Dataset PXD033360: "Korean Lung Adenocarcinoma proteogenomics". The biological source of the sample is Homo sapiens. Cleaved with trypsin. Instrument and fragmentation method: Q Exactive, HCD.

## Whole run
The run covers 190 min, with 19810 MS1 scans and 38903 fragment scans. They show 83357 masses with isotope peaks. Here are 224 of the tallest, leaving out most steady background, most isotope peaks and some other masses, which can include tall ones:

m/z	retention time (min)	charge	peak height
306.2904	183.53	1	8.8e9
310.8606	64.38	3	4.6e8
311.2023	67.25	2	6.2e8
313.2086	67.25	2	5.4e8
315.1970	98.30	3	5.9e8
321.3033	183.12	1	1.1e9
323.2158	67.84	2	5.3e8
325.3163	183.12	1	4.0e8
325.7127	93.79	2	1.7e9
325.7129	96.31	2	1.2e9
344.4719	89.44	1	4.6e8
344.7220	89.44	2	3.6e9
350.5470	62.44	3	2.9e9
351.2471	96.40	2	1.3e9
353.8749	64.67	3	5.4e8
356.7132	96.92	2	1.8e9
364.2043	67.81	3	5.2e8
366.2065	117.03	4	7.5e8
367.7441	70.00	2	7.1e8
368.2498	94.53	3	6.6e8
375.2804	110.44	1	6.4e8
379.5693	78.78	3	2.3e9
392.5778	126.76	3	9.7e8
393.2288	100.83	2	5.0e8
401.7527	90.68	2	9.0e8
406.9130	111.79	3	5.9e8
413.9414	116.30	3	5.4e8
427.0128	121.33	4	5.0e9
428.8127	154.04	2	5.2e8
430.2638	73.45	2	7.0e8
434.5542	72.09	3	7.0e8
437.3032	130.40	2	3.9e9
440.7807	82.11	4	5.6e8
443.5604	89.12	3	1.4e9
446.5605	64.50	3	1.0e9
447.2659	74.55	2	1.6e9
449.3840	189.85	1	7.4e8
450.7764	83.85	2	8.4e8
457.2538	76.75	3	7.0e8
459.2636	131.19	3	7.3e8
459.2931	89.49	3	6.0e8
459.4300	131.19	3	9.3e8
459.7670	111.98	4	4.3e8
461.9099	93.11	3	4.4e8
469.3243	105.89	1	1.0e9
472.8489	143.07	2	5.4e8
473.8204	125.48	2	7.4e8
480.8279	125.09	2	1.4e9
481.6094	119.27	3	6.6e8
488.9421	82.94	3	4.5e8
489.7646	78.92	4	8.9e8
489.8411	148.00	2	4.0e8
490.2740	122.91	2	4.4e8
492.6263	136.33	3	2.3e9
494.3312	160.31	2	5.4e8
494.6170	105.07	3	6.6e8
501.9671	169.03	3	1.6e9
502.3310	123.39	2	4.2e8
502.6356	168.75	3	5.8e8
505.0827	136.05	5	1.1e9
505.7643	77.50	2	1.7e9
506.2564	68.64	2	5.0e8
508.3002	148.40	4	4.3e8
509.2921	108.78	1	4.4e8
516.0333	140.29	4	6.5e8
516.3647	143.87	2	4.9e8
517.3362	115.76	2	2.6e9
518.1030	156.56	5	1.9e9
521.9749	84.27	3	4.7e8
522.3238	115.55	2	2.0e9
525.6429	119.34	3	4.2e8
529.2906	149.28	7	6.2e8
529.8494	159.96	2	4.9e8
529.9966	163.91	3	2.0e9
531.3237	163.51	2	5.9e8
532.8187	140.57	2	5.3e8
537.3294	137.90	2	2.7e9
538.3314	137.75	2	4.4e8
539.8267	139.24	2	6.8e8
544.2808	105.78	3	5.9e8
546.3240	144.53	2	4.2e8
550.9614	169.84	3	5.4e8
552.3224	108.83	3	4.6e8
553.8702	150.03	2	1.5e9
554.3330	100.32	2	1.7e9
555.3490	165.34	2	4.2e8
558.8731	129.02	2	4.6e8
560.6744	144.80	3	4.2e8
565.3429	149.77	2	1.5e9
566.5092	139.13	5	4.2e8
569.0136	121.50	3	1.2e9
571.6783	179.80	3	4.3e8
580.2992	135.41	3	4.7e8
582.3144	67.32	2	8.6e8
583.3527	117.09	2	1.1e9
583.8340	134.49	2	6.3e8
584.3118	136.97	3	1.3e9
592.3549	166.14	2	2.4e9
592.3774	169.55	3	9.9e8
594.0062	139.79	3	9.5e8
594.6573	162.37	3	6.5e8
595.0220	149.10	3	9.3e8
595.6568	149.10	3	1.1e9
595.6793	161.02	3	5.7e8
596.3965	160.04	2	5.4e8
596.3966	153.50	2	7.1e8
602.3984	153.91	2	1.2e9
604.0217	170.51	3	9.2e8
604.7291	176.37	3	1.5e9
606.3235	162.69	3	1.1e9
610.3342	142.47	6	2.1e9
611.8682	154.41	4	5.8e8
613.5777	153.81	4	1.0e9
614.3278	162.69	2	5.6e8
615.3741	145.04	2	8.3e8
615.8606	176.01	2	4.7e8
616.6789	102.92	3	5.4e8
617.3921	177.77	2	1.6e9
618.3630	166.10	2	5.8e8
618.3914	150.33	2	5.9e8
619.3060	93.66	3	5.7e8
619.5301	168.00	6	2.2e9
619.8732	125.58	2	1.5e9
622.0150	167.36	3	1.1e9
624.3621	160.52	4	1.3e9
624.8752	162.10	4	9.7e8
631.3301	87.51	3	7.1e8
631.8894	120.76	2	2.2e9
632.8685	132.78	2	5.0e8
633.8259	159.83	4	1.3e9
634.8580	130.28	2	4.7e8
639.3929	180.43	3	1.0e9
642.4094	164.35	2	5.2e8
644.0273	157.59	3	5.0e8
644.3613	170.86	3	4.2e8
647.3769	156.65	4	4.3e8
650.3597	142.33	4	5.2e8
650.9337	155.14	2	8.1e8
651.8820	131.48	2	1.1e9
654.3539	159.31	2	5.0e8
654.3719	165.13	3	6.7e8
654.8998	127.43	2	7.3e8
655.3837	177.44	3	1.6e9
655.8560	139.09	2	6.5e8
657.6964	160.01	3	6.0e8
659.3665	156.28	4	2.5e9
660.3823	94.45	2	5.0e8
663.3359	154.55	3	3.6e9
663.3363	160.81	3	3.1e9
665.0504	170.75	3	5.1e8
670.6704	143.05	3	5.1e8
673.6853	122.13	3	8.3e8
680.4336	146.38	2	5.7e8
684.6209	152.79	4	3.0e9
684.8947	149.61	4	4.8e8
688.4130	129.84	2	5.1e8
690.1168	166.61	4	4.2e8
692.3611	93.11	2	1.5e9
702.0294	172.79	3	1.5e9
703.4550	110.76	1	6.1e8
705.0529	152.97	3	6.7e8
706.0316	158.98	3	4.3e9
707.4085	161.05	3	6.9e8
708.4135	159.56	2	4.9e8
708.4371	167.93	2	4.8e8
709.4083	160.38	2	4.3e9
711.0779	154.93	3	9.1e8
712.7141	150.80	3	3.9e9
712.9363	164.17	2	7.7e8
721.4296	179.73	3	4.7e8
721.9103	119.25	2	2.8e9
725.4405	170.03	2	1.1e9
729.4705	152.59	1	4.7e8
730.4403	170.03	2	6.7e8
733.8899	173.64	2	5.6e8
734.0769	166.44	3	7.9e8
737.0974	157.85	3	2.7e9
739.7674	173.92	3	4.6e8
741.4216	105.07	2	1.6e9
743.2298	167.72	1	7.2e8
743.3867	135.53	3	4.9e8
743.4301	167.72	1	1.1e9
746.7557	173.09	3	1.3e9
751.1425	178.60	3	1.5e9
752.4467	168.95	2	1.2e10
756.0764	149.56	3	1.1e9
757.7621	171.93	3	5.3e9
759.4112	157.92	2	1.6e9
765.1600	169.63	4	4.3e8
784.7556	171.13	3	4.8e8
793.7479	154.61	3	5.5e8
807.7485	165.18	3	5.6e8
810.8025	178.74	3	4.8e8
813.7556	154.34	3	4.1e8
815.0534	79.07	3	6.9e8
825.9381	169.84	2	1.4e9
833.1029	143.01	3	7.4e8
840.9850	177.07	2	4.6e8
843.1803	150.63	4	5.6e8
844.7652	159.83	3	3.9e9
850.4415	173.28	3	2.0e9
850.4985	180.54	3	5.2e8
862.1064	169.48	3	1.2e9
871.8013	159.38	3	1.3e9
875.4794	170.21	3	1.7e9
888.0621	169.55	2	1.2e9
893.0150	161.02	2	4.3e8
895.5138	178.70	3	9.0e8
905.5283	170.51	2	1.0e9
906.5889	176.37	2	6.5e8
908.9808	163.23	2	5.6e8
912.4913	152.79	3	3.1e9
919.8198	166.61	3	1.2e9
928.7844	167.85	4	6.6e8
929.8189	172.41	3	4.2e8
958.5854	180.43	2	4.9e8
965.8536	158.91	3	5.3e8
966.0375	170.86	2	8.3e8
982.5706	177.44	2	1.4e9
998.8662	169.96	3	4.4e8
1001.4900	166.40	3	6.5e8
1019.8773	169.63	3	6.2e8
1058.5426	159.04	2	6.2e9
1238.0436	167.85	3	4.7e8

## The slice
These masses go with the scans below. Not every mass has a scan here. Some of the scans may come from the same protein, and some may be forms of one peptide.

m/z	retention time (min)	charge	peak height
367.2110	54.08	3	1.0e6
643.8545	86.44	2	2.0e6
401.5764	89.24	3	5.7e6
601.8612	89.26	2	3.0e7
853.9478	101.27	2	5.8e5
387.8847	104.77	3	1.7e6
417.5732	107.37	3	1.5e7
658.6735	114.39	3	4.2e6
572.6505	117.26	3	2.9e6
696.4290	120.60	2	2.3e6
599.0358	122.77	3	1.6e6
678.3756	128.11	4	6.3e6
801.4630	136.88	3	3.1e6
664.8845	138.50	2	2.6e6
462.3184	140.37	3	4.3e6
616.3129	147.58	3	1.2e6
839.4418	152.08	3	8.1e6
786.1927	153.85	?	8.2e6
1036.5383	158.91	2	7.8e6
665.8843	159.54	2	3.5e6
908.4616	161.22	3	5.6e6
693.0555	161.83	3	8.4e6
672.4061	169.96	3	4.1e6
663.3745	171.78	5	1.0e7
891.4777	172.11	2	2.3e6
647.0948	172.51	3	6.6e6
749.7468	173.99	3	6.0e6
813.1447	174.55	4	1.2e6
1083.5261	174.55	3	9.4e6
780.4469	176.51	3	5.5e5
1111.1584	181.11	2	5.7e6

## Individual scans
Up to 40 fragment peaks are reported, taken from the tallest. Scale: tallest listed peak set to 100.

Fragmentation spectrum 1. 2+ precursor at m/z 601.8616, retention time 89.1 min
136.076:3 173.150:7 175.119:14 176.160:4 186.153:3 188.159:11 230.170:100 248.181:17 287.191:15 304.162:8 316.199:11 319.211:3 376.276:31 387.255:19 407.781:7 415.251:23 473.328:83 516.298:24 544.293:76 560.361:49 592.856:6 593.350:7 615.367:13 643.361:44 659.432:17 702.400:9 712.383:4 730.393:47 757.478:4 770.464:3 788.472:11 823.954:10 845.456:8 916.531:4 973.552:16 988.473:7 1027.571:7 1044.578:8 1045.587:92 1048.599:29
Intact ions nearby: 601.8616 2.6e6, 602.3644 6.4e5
Peptide candidates:
- (tmt)-GQEVSPK(tmt) [0.99]
Protein: Ubiquitin carboxyl-terminal hydrolase isozyme L1 (UCHL1, P09936)
Marked peaks: 230.170 [whole tag], 473.328 [y2+], 544.293 [b3+], 560.361 [y3+], 730.393 [b5+], 643.361 [b4+], 376.276 [y1+], 516.298 [a3+], 415.251 [b2+], 387.255 [a2+], 659.432 [y4+], 287.191 [b1+], 615.367 [a4+], 788.472 [y5+], 702.400 [a5+], 593.350 [p-NH3++], 592.856 [p-H2O++], 712.383 [b5-H2O+], 916.531 [y6+], 770.464 [y5-H2O+]

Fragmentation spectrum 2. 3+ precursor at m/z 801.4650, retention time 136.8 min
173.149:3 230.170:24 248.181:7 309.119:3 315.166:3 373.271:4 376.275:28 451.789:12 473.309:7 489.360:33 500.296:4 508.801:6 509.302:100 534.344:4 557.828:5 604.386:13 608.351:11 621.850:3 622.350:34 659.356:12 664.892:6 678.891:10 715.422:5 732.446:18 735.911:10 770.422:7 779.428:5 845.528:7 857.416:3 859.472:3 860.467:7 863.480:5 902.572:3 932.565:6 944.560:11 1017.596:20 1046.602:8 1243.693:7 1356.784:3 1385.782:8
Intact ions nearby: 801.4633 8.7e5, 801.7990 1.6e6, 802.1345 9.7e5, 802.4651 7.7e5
Peptide candidates:
- (tmt)-SK(tmt)VEDPEINSIQDIK(tmt) [0.99]
Protein: Protein RRP5 homolog (PDCD11, Q14690)
Marked peaks: 509.302 [b5++], 622.350 [b7++], 489.360 [y2+], 376.275 [y1+], 230.170 [whole tag], 1017.596 [b5+], 732.446 [y4+], 604.386 [y3+], 451.789 [b4++], 678.891 [b8++], 735.911 [b9++], 1385.782 [y10+], 1046.602 [y7+], 770.422 [b10-H2O++], 845.528 [y5+], 1243.693 [b7+], 932.565 [y6+], 715.422 [y4-NH3+], 779.428 [b10++], 557.828 [b6++], 500.296 [b5-H2O++], 902.572 [b4+], 1356.784 [b8+], 315.166 [INS internal]

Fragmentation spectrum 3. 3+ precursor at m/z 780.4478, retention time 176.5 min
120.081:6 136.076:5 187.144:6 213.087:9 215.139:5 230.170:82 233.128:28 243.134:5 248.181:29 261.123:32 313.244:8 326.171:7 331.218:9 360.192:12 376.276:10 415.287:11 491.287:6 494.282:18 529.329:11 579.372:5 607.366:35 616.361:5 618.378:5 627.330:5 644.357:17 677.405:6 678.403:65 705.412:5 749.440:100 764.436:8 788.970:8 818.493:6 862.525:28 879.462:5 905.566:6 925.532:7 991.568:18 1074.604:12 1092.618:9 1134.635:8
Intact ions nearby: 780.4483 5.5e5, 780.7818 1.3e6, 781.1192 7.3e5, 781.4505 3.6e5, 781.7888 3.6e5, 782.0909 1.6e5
Peptide candidates:
- (tmt)-TYLAALETLDNGK(tmt)PYVI [0.99]
Protein: Aldehyde dehydrogenase, mitochondrial (ALDH2, P05091)
Marked peaks: 749.440 [b5+], 230.170 [whole tag], 678.403 [b4+], 607.366 [b3+], 261.123 [PY internal], 862.525 [b6+], 233.128 [PY-CO internal], 991.568 [b7+], 494.282 [b2+], 644.357 [DNGK(tmt) internal], 360.192 [PYV internal], 1074.604 [b8-H2O+], 529.329 [NGK(tmt) internal], 415.287 [GK(tmt) internal], 1092.618 [b8+], 331.218 [b1+], 1134.635 [y8+], 187.144 [TL-CO internal], 491.287 [y4+], 905.566 [y6+], 136.076 [imm. Y], 243.134 [LE internal], 579.372 [a3+], 215.139 [TL internal], 618.378 [K(tmt)PY internal]

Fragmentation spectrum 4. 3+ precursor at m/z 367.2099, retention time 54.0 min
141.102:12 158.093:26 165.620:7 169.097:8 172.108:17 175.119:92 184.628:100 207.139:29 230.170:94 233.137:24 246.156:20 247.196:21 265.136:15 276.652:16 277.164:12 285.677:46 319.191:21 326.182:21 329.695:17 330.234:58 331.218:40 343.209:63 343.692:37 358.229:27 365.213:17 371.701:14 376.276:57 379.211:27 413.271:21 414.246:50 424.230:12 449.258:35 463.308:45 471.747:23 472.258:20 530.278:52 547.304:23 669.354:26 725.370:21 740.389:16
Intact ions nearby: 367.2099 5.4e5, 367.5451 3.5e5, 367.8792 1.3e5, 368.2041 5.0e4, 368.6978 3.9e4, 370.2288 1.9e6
Peptide candidates:
- (tmt)-QGDRAPAR [0.99]
Protein: Dystroglycan 1 (DAG1, Q14118)
Marked peaks: 230.170 [whole tag], 175.119 [y1+], 343.209 [y3+], 330.234 [a1+], 530.278 [b3+], 414.246 [y4+], 285.677 [y5++], 343.692 [b4++], 379.211 [b5++], 358.229 [b1+], 669.354 [b4-NH3+], 158.093 [y1-NH3+], 326.182 [y3-NH3+], 725.370 [y7-NH3+], 246.156 [y2+], 172.108 [y3++], 740.389 [b5-NH3+], 371.701 [y7++], 141.102 [AP-CO internal], 277.164 [y5-NH3++], 169.097 [AP internal]

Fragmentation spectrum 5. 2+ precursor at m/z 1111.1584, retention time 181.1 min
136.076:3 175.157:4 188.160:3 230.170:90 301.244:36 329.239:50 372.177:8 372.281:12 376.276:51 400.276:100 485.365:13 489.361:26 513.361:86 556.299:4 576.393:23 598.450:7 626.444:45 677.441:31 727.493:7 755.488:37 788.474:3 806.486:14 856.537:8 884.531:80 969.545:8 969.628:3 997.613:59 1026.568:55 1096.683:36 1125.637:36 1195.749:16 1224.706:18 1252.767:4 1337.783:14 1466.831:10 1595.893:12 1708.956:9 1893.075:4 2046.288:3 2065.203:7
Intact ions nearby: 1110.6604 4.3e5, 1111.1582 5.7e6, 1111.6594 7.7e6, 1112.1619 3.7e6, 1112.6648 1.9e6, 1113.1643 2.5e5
Peptide candidates:
- (tmt)-VAIIEELVVGYETSLK(tmt) [0.99]
Protein: N-alpha-acetyltransferase 15, NatA auxiliary subunit (NAA15, Q9BXJ9)
Marked peaks: 400.276 [b2+], 230.170 [whole tag], 513.361 [b3+], 884.531 [b6+], 997.613 [b7+], 1026.568 [y7+], 376.276 [y1+], 329.239 [b1+], 626.444 [b4+], 755.488 [b5+], 1096.683 [b8+], 301.244 [a1+], 1125.637 [y8+], 677.441 [y4+], 489.361 [y2+], 576.393 [y3+], 1224.706 [y9+], 1195.749 [b9+], 806.486 [y5+], 1337.783 [y10+], 485.365 [a3+], 372.281 [a2+], 1466.831 [y11+], 1708.956 [y13+], 856.537 [a6+], 969.545 [y6+], 372.177 [IEE internal], 727.493 [a5+], 598.450 [a4+], 1252.767 [b10+], 1893.075 [y15+], 788.474 [y5-H2O+], 136.076 [imm. Y]

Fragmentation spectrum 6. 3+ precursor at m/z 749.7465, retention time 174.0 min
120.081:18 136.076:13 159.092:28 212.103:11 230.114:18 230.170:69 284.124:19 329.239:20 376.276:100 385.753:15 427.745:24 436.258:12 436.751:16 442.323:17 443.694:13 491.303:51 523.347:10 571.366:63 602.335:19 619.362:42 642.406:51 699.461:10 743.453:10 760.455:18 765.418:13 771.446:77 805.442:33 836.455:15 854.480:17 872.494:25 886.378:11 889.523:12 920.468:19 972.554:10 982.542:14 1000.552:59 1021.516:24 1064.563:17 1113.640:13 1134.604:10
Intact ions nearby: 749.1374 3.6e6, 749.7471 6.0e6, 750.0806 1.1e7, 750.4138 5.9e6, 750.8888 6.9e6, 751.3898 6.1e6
Peptide candidates:
- (tmt)-VLEAETQILTDWQDK(tmt) [0.99]
Protein: Transcriptional adapter 3 (TADA3, O75528)
Marked peaks: 376.276 [y1+], 771.446 [b5+], 230.170 [whole tag], 571.366 [b3+], 1000.552 [b7+], 642.406 [b4+], 491.303 [y2+], 619.362 [y3+], 805.442 [y4+], 159.092 [imm. W], 872.494 [b6+], 1021.516 [y6+], 329.239 [b1+], 602.335 [y3-NH3+], 920.468 [y5+], 230.114 [TQ internal], 854.480 [b6-H2O+], 442.323 [b2+], 982.542 [b7-H2O+], 1113.640 [b8+], 212.103 [TQ-H2O internal], 743.453 [a5+], 1134.604 [y7+], 972.554 [a7+]

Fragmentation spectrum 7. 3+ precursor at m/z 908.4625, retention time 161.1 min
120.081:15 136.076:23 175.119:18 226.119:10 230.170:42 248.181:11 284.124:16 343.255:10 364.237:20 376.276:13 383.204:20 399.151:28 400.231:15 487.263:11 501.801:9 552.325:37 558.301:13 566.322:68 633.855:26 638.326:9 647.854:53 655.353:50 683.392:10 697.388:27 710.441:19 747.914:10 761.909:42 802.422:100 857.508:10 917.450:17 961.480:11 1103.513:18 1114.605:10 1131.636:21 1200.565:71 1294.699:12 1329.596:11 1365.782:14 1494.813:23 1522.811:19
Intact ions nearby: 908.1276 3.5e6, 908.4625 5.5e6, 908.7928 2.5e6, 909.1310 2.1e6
Peptide candidates:
- (tmt)-LIRDFQEYVEPGEDFPASPQR as its M+1 isotope [0.99]
Protein: Cytoplasmic dynein 1 light intermediate chain 1 (DYNC1LI1, Q9Y6G9)
Marked peaks: 802.422 [y7+], 1200.565 [y11+], 566.322 [b7++], 647.854 [b8++], 655.353 [y6+], 761.909 [b10++], 230.170 [whole tag], 399.151 [PGED internal], 697.388 [b9++], 136.076 [imm. Y], 1494.813 [a10+], 1131.636 [b7+], 383.204 [y3-NH3+], 364.237 [b4++], 710.441 [b4-NH3+], 1522.811 [b10+], 175.119 [y1+], 1103.513 [y10+], 917.450 [y8+], 284.124 [EPG internal], 400.231 [y3+], 120.081 [imm. F], 558.301 [y5+], 1294.699 [b8+], 487.263 [y4+], 1329.596 [y12+], 857.508 [b5-NH3+], 1114.605 [b7-NH3+], 226.119 [PQ internal], 343.255 [b1+], 501.801 [b6++], 638.326 [y6-NH3+]

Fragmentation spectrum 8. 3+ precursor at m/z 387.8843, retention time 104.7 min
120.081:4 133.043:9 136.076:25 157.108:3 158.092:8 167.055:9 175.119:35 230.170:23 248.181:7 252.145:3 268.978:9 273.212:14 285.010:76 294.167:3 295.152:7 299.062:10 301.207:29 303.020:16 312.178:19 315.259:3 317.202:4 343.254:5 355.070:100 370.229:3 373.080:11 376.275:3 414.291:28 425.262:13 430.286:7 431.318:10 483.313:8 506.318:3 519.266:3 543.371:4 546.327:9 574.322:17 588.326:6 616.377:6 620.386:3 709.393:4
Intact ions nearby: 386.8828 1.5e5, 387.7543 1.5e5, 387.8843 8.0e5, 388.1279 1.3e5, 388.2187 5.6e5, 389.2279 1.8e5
Peptide candidates:
- (tmt)-ALC(cam)YIHR [0.99]
Protein: General transcription factor IIH subunit 3 (GTF2H3, Q13889)
Marked peaks: 175.119 [y1+], 301.207 [b1+], 414.291 [b2+], 136.076 [imm. Y], 230.170 [whole tag], 312.178 [y2+], 574.322 [b3+], 273.212 [a1+], 425.262 [y3+], 546.327 [a3+], 133.043 [imm. C(cam)], 158.092 [y1-NH3+], 295.152 [y2-NH3+], 588.326 [y4+], 294.167 [y2-H2O+], 157.108 [y1-H2O+]

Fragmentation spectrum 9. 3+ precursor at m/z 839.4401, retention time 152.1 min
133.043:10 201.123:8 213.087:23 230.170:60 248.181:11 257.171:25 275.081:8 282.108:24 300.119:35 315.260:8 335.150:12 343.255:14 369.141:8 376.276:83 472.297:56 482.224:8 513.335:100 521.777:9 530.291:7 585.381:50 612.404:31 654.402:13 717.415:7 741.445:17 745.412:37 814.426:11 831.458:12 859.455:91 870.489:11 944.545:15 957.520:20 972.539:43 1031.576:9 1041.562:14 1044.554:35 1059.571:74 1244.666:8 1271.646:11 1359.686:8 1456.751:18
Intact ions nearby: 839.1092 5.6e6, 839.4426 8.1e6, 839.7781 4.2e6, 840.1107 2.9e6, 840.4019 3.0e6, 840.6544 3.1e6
Peptide candidates:
- (tmt)-LEIC(cam)NLSPDSLSSEEVHK(tmt) as its M+1 isotope [0.99]
Protein: Calpain-8 (CAPN8, A6NHC0)
Marked peaks: 513.335 [y2+], 859.455 [b5+], 376.276 [y1+], 1059.571 [b7+], 230.170 [whole tag], 472.297 [b2+], 585.381 [b3+], 972.539 [b6+], 745.412 [b4+], 300.119 [SPD internal], 1044.554 [y7+], 612.404 [y3+], 257.171 [y2++], 282.108 [SPD-H2O internal], 213.087 [PD internal], 957.520 [y6+], 1456.751 [y11+], 741.445 [y4+], 944.545 [a6+], 1041.562 [b7-H2O+], 343.255 [b1+], 831.458 [a5+], 870.489 [y5+], 1271.646 [b9+], 133.043 [imm. C(cam)], 1031.576 [a7+], 275.081 [C(cam)N internal], 315.260 [a1+], 1244.666 [y9+], 201.123 [LS internal], 1359.686 [y10+], 717.415 [a4+]

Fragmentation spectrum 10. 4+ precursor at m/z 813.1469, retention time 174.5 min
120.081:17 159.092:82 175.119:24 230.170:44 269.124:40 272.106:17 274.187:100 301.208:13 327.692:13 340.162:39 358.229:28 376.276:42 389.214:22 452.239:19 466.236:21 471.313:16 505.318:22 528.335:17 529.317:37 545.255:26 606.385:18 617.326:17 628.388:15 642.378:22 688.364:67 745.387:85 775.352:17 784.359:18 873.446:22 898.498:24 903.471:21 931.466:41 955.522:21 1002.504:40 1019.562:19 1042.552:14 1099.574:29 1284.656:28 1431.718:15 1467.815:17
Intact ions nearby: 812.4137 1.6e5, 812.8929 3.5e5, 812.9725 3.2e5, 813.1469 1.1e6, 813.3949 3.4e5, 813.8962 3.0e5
Peptide candidates:
- (tmt)-QLGC(cam)GWAMSAPGNAWFGQGSGPIALDDVR as its M+2 isotope [0.95]
Protein: Scavenger receptor cysteine-rich domain-containing protein DMBT1 (DMBT1, Q9UGM3)
Marked peaks: 274.187 [y2+], 745.387 [b5+], 159.092 [imm. W], 688.364 [b4+], 230.170 [whole tag], 931.466 [b6+], 269.124 [PGN internal], 1002.504 [b7+], 340.162 [APGN internal], 1099.574 [y11+], 1284.656 [y13+], 358.229 [b1+], 898.498 [y8+], 175.119 [y1+], 389.214 [y3+], 903.471 [a6+], 955.522 [y9+], 617.326 [y5+], 120.081 [imm. F], 528.335 [b3+], 471.313 [b2+], 1431.718 [y14+], 1042.552 [y10+]

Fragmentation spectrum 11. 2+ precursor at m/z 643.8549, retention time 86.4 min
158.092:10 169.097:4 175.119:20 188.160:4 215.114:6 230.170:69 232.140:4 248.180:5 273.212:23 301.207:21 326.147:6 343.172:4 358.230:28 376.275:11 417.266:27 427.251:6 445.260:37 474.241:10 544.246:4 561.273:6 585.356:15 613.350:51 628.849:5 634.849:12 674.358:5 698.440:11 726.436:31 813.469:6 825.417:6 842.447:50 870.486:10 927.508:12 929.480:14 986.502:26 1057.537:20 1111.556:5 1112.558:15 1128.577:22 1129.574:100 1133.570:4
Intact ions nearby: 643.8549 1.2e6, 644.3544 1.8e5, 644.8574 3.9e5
Peptide candidates:
- (tmt)-AGSPALSGGQGR [0.99]
Protein: Ras-related protein Rab-12 (RAB12, Q6IQ22)
Marked peaks: 230.170 [whole tag], 613.350 [b5+], 842.447 [y9+], 445.260 [b3+], 726.436 [b6+], 358.230 [b2+], 417.266 [a3+], 986.502 [y11+], 273.212 [a1+], 301.207 [b1+], 175.119 [y1+], 585.356 [a5+], 929.480 [y10+], 634.849 [p-H2O++], 927.508 [b9+], 698.440 [a6+], 158.092 [y1-NH3+], 474.241 [y5+], 870.486 [b8+], 561.273 [y6+], 215.114 [y2-NH3+], 427.251 [b3-H2O+], 813.469 [b7+], 825.417 [y9-NH3+], 674.358 [y7+], 544.246 [y6-NH3+], 232.140 [y2+], 343.172 [y3-NH3+], 169.097 [PA internal]

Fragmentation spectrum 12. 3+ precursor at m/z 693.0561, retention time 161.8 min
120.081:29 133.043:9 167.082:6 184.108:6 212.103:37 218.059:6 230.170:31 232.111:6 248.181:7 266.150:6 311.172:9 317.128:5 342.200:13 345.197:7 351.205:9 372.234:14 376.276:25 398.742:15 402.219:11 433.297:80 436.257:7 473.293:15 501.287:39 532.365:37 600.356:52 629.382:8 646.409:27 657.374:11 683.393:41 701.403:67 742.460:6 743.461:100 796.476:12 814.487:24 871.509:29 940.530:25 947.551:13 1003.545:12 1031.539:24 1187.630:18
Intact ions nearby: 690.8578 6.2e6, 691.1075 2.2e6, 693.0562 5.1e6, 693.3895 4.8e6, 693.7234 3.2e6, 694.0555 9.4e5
Peptide candidates:
- (tmt)-DGVVTIGC(cam)VGFPNVGK(tmt) [0.99]
Protein: Guanine nucleotide-binding protein-like 1 (GNL1, P36915)
Marked peaks: 743.461 [y5+], 433.297 [y2+], 701.403 [b5+], 600.356 [b4+], 683.393 [b5-H2O+], 501.287 [b3+], 532.365 [y3+], 212.103 [PN internal], 230.170 [whole tag], 120.081 [imm. F], 871.509 [b7+], 646.409 [y4+], 376.276 [y1+], 814.487 [b6+], 1031.539 [b8+], 1187.630 [b10+], 473.293 [a3+], 372.234 [y5++], 947.551 [y7+], 1003.545 [a8+], 796.476 [b6-H2O+], 402.219 [b2+], 311.172 [PNV internal], 133.043 [imm. C(cam)], 629.382 [y4-NH3+], 345.197 [b1+], 218.059 [GC(cam) internal], 184.108 [PN-CO internal], 317.128 [GC(cam)V internal]

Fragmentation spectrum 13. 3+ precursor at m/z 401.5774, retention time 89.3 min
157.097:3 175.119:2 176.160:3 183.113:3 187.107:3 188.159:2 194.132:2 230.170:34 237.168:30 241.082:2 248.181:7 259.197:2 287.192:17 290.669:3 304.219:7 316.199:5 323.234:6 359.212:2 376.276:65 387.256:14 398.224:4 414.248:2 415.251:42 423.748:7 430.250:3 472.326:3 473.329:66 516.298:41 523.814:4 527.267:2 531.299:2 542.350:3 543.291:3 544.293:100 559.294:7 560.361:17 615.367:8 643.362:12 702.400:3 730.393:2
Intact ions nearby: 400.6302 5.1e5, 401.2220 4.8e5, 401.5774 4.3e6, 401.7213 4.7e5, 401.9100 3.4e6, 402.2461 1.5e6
Same neutral mass as scan 1, at another charge and at about the same time. The peaks in common include scan 1's b1+, b2+, b3+, b4+, b5+, y1+, y2+ and y3+.
Peptide candidates:
- (tmt)-GQEVSPK(tmt) [0.99]
Protein: Ubiquitin carboxyl-terminal hydrolase isozyme L1 (UCHL1, P09936)
Marked peaks: 544.293 [b3+], 473.329 [y2+], 376.276 [y1+], 415.251 [b2+], 516.298 [a3+], 230.170 [whole tag], 237.168 [y2++], 560.361 [y3+], 287.192 [b1+], 387.256 [a2+], 643.362 [b4+], 615.367 [a4+], 398.224 [b2-NH3+], 542.350 [y3-H2O+], 702.400 [a5+], 187.107 [VS internal], 730.393 [b5+], 527.267 [b3-NH3+], 259.197 [a1+]

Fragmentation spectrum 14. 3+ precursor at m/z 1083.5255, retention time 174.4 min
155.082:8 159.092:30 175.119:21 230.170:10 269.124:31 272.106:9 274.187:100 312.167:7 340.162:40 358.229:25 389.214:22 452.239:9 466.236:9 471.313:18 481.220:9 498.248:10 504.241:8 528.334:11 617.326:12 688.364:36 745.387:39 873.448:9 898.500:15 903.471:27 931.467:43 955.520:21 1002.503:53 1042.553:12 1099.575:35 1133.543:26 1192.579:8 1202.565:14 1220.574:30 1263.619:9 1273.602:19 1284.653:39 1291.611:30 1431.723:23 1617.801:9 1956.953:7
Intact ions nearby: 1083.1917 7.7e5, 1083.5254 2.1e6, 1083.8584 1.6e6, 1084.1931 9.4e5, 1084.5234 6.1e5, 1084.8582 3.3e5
Peptide candidates:
- (tmt)-QLGC(cam)GWAMSAPGNAWFGQGSGPIALDDVR as its M+1 isotope [0.99]
Protein: Scavenger receptor cysteine-rich domain-containing protein DMBT1 (DMBT1, Q9UGM3)
Marked peaks: 274.187 [y2+], 1002.503 [b7+], 931.467 [b6+], 340.162 [APGN internal], 1284.653 [y13+], 745.387 [b5+], 688.364 [b4+], 1099.575 [y11+], 269.124 [PGN internal], 1220.574 [b9+], 159.092 [imm. W], 1291.611 [b10+], 903.471 [a6+], 1133.543 [b8+], 358.229 [b1+], 1431.723 [y14+], 389.214 [y3+], 955.520 [y9+], 175.119 [y1+], 1273.602 [b10-H2O+], 471.313 [b2+], 898.500 [y8+], 1202.565 [b9-H2O+], 617.326 [y5+], 1042.553 [y10+], 528.334 [b3+], 230.170 [whole tag], 1617.801 [y15+], 1263.619 [a10+], 155.082 [PG internal], 1192.579 [a9+], 504.241 [y4+], 1956.953 [y19+]

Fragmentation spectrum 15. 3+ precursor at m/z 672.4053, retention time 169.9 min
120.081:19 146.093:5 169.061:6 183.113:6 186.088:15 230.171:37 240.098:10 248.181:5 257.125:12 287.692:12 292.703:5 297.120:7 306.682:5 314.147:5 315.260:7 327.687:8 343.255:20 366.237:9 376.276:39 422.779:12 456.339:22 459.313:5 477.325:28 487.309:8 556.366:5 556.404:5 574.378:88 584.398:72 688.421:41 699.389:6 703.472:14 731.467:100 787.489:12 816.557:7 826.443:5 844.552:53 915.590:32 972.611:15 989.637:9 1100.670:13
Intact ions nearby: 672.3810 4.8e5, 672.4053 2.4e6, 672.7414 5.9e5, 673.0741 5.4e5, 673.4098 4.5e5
Peptide candidates:
- (tmt)-LLQFLAGQQVNPTK(tmt) [0.99]
Protein: Checkpoint protein HUS1 (HUS1, O60921)
Marked peaks: 731.467 [b4+], 574.378 [y3+], 584.398 [b3+], 844.552 [b5+], 688.421 [y4+], 376.276 [y1+], 230.171 [whole tag], 915.590 [b6+], 477.325 [y2+], 456.339 [b2+], 343.255 [b1+], 120.081 [imm. F], 972.611 [b7+], 186.088 [GQ internal], 703.472 [a4+], 1100.670 [b8+], 287.692 [y3++], 257.125 [QQ internal], 787.489 [y5+], 816.557 [a5+], 315.260 [a1+], 314.147 [GQQ internal], 556.366 [y3-H2O+], 556.404 [a3+], 459.313 [y2-H2O+]

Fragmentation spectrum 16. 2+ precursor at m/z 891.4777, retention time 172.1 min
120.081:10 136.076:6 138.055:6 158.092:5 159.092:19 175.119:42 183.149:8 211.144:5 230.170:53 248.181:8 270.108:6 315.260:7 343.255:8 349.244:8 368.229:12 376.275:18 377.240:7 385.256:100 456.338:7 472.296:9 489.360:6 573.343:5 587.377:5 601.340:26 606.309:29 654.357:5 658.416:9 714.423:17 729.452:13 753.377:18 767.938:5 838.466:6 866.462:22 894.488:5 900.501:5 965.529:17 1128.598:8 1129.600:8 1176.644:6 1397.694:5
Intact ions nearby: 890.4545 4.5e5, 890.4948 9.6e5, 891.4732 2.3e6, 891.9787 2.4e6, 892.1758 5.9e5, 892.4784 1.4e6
Peptide candidates:
- (tmt)-FGGDFLVYPGDPLR [0.99]
Protein: tRNA-splicing endonuclease subunit Sen34 (TSEN34, Q9BSV6)
Marked peaks: 385.256 [y3+], 230.170 [whole tag], 175.119 [y1+], 606.309 [b4+], 866.462 [b6+], 753.377 [b5+], 965.529 [b7+], 368.229 [y3-NH3+], 120.081 [imm. F], 183.149 [PL-CO internal], 349.244 [a1+], 1129.600 [b8+ isotope], 1128.598 [b8+], 377.240 [b1+], 1176.644 [y10+], 136.076 [imm. Y], 838.466 [a6+], 270.108 [PGD internal], 158.092 [y1-NH3+], 211.144 [PL internal], 654.357 [y6+], 1397.694 [b11+]

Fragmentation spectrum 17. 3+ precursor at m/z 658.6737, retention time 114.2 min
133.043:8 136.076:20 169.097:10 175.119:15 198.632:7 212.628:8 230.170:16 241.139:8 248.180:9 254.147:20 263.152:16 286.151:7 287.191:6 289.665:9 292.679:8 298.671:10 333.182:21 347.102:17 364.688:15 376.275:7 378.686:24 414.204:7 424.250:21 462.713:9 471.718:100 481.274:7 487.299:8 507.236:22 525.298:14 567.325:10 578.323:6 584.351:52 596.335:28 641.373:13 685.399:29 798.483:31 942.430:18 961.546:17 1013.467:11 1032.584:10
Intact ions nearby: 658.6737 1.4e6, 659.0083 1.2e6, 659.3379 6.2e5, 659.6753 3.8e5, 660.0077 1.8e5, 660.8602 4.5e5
Peptide candidates:
- (tmt)-GHTAC(cam)ADAYLTPAIQR [0.99]
Protein: 5-oxoprolinase (OPLAH, O14841)
Marked peaks: 471.718 [b7++], 584.351 [y5+], 798.483 [y7+], 685.399 [y6+], 596.335 [b4+], 378.686 [b5++], 507.236 [b8++], 424.250 [b2+], 254.147 [b3-H2O++], 136.076 [imm. Y], 942.430 [b7+], 347.102 [C(cam)AD internal], 961.546 [y8+], 263.152 [b3++], 230.170 [whole tag], 175.119 [y1+], 525.298 [b3+], 1013.467 [b8+], 1032.584 [y9+], 169.097 [PA internal], 298.671 [b4++], 567.325 [y5-NH3+], 462.713 [b7-H2O++], 289.665 [b4-H2O++], 133.043 [imm. C(cam)], 292.679 [y5++], 212.628 [b2++], 487.299 [y4+], 286.151 [y2-NH3+], 414.204 [b6++], 481.274 [y8++], 578.323 [b4-H2O+], 287.191 [b1+]

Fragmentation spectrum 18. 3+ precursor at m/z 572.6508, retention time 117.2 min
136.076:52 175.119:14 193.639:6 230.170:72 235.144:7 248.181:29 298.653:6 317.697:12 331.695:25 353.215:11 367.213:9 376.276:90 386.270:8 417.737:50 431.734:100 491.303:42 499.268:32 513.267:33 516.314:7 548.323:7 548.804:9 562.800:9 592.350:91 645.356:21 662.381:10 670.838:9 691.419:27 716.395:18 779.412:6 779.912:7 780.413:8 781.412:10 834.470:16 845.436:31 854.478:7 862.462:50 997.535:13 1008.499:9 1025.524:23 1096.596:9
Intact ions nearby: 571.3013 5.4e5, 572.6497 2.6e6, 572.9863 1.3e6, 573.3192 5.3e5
Peptide candidates:
- (tmt)-RFEAEYVTDK(tmt) [0.99]
Protein: Motile sperm domain-containing protein 2 (MOSPD2, Q8NHP6)
Marked peaks: 431.734 [b5++], 592.350 [y3+], 376.276 [y1+], 230.170 [whole tag], 136.076 [imm. Y], 862.462 [b5+], 491.303 [y2+], 513.267 [b6++], 845.436 [b5-NH3+], 691.419 [y4+], 331.695 [b3++], 1025.524 [b6+], 645.356 [b3-NH3+], 716.395 [b4-NH3+], 834.470 [a5+], 997.535 [a6+], 662.381 [b3+], 562.800 [b7++], 367.213 [b4++], 1008.499 [b6-NH3+], 670.838 [b9++], 386.270 [b1+], 516.314 [b2-NH3+], 854.478 [y5+], 193.639 [b1++]

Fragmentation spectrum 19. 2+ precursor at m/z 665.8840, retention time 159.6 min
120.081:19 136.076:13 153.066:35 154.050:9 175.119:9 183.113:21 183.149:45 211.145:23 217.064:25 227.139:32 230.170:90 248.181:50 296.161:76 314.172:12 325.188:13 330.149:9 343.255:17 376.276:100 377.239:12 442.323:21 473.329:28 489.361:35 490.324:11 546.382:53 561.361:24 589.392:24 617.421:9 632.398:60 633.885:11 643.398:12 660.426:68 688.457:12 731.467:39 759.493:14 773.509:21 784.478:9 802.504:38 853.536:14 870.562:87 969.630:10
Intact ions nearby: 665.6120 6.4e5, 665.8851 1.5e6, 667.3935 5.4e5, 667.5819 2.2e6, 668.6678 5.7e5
Peptide candidates:
- (ac)-ALSM(ox)PLNGLK(tmt) [0.99]
Protein: Chloride intracellular channel protein 4 (CLIC4, Q9Y696)
Marked peaks: 376.276 [y1+], 230.170 [whole tag], 870.562 [y6+], 296.161 [b3-H2O+], 660.426 [y4+], 546.382 [y3+], 183.149 [PL-CO internal], 489.361 [y2+], 227.139 [b2+], 211.145 [PL internal], 773.509 [y5+], 853.536 [y6-NH3+], 325.188 [PLN internal], 643.398 [y4-NH3+], 314.172 [b3+], 633.885 [p-CH4SO++]

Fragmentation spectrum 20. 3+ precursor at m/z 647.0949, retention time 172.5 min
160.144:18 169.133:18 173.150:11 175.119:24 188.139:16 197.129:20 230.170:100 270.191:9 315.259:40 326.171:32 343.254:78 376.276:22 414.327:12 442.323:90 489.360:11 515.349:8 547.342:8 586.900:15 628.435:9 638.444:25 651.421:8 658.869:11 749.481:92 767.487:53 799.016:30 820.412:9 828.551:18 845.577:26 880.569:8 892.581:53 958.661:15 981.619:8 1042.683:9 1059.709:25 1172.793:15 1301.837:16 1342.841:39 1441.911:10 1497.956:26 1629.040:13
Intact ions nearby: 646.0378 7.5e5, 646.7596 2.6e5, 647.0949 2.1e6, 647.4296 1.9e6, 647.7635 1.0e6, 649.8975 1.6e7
Peptide candidates:
- (tmt)-IVPVEITISLLK(tmt)R [0.99]
Protein: UMP-CMP kinase (CMPK1, P30085)
Marked peaks: 230.170 [whole tag], 749.481 [y11++], 442.323 [b2+], 343.254 [b1+], 767.487 [b5+], 315.259 [a1+], 326.171 [PVE internal], 799.016 [y12++], 845.577 [y5+], 1497.956 [y11+], 638.444 [b4+], 1059.709 [y7+], 175.119 [y1+], 197.129 [VP internal], 828.551 [y5-NH3+], 169.133 [VP-CO internal], 1301.837 [y9+], 586.900 [y8++], 1172.793 [y8+], 958.661 [y6+], 414.327 [a2+], 628.435 [y3-NH3+], 1042.683 [y7-NH3+], 651.421 [y9++], 515.349 [y2-NH3+], 981.619 [b7+], 880.569 [b6+]

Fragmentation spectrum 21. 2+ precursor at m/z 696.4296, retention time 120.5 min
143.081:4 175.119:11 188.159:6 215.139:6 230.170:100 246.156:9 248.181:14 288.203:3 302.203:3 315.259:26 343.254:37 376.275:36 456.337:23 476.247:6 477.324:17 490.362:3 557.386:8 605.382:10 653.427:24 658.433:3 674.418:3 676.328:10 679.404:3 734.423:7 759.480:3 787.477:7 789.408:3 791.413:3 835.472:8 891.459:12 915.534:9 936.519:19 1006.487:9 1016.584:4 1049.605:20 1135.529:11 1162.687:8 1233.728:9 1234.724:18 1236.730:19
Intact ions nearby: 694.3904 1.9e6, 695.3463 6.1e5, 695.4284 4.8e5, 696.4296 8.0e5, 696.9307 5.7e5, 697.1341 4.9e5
Peptide candidates:
- (tmt)-ILTTEQTK(tmt) [0.99]
Protein: Dystonin (DST, Q03001)
Marked peaks: 230.170 [whole tag], 343.254 [b1+], 376.275 [y1+], 315.259 [a1+], 456.337 [b2+], 1049.605 [y7+], 936.519 [y6+], 477.324 [y2+], 605.382 [y3+], 915.534 [b6+], 835.472 [y5+], 557.386 [b3+], 734.423 [y4+], 787.477 [b5+], 215.139 [LT internal], 1016.584 [b7+], 658.433 [b4+], 759.480 [a5+]

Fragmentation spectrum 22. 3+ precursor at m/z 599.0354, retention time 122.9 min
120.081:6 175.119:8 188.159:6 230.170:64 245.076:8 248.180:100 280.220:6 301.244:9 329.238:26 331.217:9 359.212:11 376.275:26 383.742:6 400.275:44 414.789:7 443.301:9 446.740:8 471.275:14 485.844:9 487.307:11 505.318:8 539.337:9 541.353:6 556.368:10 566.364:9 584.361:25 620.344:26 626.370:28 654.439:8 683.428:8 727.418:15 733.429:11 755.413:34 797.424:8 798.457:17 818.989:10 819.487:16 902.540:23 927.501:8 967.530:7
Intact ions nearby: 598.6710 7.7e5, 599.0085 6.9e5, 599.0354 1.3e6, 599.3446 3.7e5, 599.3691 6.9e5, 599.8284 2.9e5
Peptide candidates:
- (tmt)-K(tmt)IQGIEEYK(tmt) [0.90]
Protein: Cytoplasmic dynein 1 light intermediate chain 1 (DYNC1LI1, Q9Y6G9)
Marked peaks: 230.170 [whole tag], 376.275 [y1+], 539.337 [y2+], 443.301 [b4++], 797.424 [y4+], 967.530 [y6+], 414.789 [b3++]

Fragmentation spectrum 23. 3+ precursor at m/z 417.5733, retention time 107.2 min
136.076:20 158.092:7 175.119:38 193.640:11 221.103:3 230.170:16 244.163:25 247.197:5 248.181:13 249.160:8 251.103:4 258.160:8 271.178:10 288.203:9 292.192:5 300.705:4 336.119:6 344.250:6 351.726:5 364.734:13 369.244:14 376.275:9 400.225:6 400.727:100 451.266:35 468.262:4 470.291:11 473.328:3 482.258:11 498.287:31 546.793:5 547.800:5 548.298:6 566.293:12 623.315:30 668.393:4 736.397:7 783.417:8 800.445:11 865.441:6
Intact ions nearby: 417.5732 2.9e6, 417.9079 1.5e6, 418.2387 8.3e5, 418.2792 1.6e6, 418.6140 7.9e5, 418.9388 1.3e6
Peptide candidates:
- (tmt)-REIGDYIR [0.99]
Protein: H/ACA ribonucleoprotein complex subunit DKC1 (DKC1, O60832)
Marked peaks: 400.727 [b5++], 175.119 [y1+], 451.266 [y3+], 498.287 [b2-NH3+], 623.315 [y5+], 136.076 [imm. Y], 230.170 [whole tag], 566.293 [y4+], 482.258 [b6++], 800.445 [b5+], 193.640 [b1++], 271.178 [y2-NH3+], 288.203 [y2+], 258.160 [b2++], 783.417 [b5-NH3+], 736.397 [y6+], 158.092 [y1-NH3+], 865.441 [y7+], 336.119 [GDY internal], 668.393 [b4-NH3+]

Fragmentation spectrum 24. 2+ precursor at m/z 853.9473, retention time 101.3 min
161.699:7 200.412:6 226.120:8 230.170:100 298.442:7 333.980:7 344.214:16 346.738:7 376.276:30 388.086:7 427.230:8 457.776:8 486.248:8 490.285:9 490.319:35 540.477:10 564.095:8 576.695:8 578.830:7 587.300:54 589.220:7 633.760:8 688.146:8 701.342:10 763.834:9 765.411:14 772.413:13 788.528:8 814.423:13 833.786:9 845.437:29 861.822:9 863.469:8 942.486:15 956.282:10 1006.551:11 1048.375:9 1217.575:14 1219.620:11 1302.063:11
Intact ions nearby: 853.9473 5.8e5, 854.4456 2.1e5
Peptide candidates:
- (tmt)-NQDNLQGW(diox)NK(tmt) [0.90]
Protein: UMP-CMP kinase (CMPK1, P30085)
Marked peaks: 230.170 [whole tag], 587.300 [b3+], 490.319 [y2+], 376.276 [y1+], 845.437 [p-NH3++], 344.214 [b1+], 942.486 [b6+], 1217.575 [b8+], 765.411 [y4+], 814.423 [b5+], 1006.551 [y6+], 701.342 [b4+]

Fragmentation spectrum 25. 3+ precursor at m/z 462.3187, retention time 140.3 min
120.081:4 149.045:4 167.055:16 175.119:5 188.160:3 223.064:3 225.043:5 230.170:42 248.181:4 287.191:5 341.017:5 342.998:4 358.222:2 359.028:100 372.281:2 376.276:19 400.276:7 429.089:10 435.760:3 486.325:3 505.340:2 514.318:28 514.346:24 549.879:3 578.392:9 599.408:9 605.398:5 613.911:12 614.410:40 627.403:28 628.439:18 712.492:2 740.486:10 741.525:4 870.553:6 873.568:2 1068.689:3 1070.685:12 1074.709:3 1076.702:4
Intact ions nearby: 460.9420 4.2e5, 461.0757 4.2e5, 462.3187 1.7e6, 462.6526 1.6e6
Peptide candidates:
- (tmt)-GLNLLIRK(tmt) [0.99]
Protein: 5-oxoprolinase (OPLAH, O14841)
Marked peaks: 230.170 [whole tag], 514.318 [b3+], 627.403 [b4+], 376.276 [y1+], 628.439 [y3-NH3+], 740.486 [b5+], 599.408 [a4+], 400.276 [b2+], 287.191 [b1+], 741.525 [y4-NH3+], 486.325 [a3+], 549.879 [y7++], 505.340 [b7++], 372.281 [a2+], 712.492 [a5+]

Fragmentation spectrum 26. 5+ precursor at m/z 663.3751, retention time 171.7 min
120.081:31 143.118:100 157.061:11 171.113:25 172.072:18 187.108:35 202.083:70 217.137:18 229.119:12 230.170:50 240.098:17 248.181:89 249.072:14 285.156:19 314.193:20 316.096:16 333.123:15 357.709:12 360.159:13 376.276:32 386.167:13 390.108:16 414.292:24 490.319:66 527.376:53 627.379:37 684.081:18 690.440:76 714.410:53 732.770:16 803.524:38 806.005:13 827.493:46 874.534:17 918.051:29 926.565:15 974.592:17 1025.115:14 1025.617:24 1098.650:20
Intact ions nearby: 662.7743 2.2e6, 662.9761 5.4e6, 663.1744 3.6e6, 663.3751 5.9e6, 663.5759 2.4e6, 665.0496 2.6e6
Peptide candidates:
- (tmt)-GISNMLDVNGLFTLSHITQLVLSHNK(tmt) as its M+3 isotope [0.45]
- (tmt)-GISNMLDVN(deam)GLFTLSHITQLVLSHNK(tmt) as its M+2 isotope [0.10]
- something unlisted [0.45]
The extra dalton could be deamidation or an isotope peak.
Protein: Ras suppressor protein 1 (RSU1, Q15404), if the peptide is right
Marked peaks (best match): 490.319 [y2+], 714.410 [y4+], 230.170 [whole tag], 827.493 [y5+], 627.379 [y3+], 376.276 [y1+], 120.081 [imm. F], 314.193 [y3++], 285.156 [NGL internal], 333.123 [SNM internal], 926.565 [y6+], 386.167 [DVNG internal], 360.159 [MLD internal], 357.709 [y4++]

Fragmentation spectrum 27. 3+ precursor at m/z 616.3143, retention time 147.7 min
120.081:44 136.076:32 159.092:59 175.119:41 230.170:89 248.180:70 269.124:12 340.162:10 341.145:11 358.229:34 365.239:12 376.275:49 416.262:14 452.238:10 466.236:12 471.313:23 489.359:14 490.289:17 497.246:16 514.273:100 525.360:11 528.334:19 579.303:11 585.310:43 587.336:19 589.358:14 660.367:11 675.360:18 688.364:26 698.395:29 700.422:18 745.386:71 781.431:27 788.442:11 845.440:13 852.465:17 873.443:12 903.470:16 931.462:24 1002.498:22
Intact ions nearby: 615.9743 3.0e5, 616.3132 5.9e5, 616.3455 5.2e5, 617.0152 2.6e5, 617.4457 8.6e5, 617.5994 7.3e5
Peptide candidates:
- (tmt)-QLGC(cam)GWAM(ox)LAPGNAR [0.99]
Protein: Scavenger receptor cysteine-rich domain-containing protein DMBT1 (DMBT1, Q9UGM3)
Marked peaks: 514.273 [y5+], 230.170 [whole tag], 745.386 [b5+], 159.092 [imm. W], 585.310 [y6+], 175.119 [y1+], 358.229 [b1+], 698.395 [y7+], 781.431 [y8-CH4SO+], 688.364 [b4+], 931.462 [b6+], 471.313 [b2+], 1002.498 [b7+], 528.334 [b3+], 852.465 [y9-CH4SO+], 497.246 [y5-NH3+], 903.470 [a6+], 269.124 [PGN internal], 660.367 [a4+], 340.162 [APGN internal]

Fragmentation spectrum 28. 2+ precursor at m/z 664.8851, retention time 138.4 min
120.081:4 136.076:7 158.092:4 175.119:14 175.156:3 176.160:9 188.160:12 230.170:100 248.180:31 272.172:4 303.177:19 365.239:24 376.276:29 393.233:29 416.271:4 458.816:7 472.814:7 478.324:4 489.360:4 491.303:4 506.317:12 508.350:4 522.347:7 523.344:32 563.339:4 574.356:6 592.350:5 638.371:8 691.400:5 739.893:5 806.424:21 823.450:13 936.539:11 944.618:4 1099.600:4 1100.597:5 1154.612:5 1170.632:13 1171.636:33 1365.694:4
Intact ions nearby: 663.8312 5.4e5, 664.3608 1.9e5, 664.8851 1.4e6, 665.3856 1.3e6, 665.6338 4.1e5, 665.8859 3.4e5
Peptide candidates:
- (tmt)-YLGQDFK(tmt) [0.99]
Protein: Calpain-8 (CAPN8, A6NHC0)
Marked peaks: 230.170 [whole tag], 523.344 [y2+], 376.276 [y1+], 393.233 [b1+], 365.239 [a1+], 806.424 [b5+], 823.450 [y5+], 506.317 [b2+], 936.539 [y6+], 638.371 [y3+], 136.076 [imm. Y], 691.400 [b4+], 563.339 [b3+], 478.324 [a2+], 120.081 [imm. F]

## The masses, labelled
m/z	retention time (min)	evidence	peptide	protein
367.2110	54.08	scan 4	(tmt)-QGDRAPAR	DAG1
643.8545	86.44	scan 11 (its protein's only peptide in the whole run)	(tmt)-AGSPALSGGQGR	RAB12 (rests on one peptide)
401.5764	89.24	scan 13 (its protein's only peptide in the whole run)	(tmt)-GQEVSPK(tmt)	UCHL1 (rests on one peptide)
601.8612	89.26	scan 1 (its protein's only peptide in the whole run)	(tmt)-GQEVSPK(tmt)	UCHL1 (rests on one peptide)
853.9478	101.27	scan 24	(tmt)-NQDNLQGW(diox)NK(tmt)	CMPK1
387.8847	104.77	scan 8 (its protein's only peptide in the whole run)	(tmt)-ALC(cam)YIHR	GTF2H3 (rests on one peptide)
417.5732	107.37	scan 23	(tmt)-REIGDYIR	DKC1
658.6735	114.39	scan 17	(tmt)-GHTAC(cam)ADAYLTPAIQR	OPLAH
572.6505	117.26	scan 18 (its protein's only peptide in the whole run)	(tmt)-RFEAEYVTDK(tmt)	MOSPD2 (rests on one peptide)
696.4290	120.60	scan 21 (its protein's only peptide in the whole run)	(tmt)-ILTTEQTK(tmt)	DST (rests on one peptide)
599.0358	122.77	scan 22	(tmt)-K(tmt)IQGIEEYK(tmt)	DYNC1LI1
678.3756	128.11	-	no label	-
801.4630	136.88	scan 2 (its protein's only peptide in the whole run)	(tmt)-SK(tmt)VEDPEINSIQDIK(tmt)	PDCD11 (rests on one peptide)
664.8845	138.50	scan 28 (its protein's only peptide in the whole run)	(tmt)-YLGQDFK(tmt)	CAPN8 (rests on one peptide)
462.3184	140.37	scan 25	(tmt)-GLNLLIRK(tmt)	OPLAH
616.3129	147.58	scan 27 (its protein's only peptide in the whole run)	(tmt)-QLGC(cam)GWAM(ox)LAPGNAR	DMBT1 (rests on one peptide)
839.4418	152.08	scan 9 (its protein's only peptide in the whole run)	(tmt)-LEIC(cam)NLSPDSLSSEEVHK(tmt) as its M+1 isotope	CAPN8 (rests on one peptide)
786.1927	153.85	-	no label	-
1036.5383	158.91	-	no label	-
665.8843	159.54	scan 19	(ac)-ALSM(ox)PLNGLK(tmt)	CLIC4
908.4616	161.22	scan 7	(tmt)-LIRDFQEYVEPGEDFPASPQR as its M+1 isotope	DYNC1LI1
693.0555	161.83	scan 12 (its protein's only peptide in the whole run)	(tmt)-DGVVTIGC(cam)VGFPNVGK(tmt)	GNL1 (rests on one peptide)
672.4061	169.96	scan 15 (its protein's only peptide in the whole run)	(tmt)-LLQFLAGQQVNPTK(tmt)	HUS1 (rests on one peptide)
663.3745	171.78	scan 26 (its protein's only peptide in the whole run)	(tmt)-GISNMLDVNGLFTLSHITQLVLSHNK(tmt) as its M+3 isotope (only a guess)	RSU1, if the peptide is right (rests on one peptide)
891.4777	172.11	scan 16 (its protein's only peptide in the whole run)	(tmt)-FGGDFLVYPGDPLR	TSEN34 (rests on one peptide)
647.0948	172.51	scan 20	(tmt)-IVPVEITISLLK(tmt)R	CMPK1
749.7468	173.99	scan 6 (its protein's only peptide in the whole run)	(tmt)-VLEAETQILTDWQDK(tmt)	TADA3 (rests on one peptide)
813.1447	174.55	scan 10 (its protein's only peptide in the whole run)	(tmt)-QLGC(cam)GWAMSAPGNAWFGQGSGPIALDDVR as its M+2 isotope	DMBT1 (rests on one peptide)
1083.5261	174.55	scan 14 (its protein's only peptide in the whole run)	(tmt)-QLGC(cam)GWAMSAPGNAWFGQGSGPIALDDVR as its M+1 isotope	DMBT1 (rests on one peptide)
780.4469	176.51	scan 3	(tmt)-TYLAALETLDNGK(tmt)PYVI	ALDH2
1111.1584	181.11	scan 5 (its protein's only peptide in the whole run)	(tmt)-VAIIEELVVGYETSLK(tmt)	NAA15 (rests on one peptide)

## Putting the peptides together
- Scans 7 and 22: 2 peptides of Cytoplasmic dynein 1 light intermediate chain 1 (DYNC1LI1, Q9Y6G9). These scans cover residues 86-94 and 190-210 of its 523 residues.
- Scans 9 and 28: 2 peptides of Calpain-8 (CAPN8, A6NHC0). These scans cover residues 27-33 and 338-355 of its 703 residues.
- Scans 10, 14 and 27: 2 peptides of Scavenger receptor cysteine-rich domain-containing protein DMBT1 (DMBT1, Q9UGM3). These scans cover residues 142-170 and 534-548 of its 2413 residues.
- Scans 17 and 25: 2 peptides of 5-oxoprolinase (OPLAH, O14841). These scans cover residues 232-247 and 1215-1222 of its 1288 residues.
- Scans 20 and 24: 2 peptides of UMP-CMP kinase (CMPK1, P30085). These scans cover residues 62-74 and 97-106 of its 196 residues.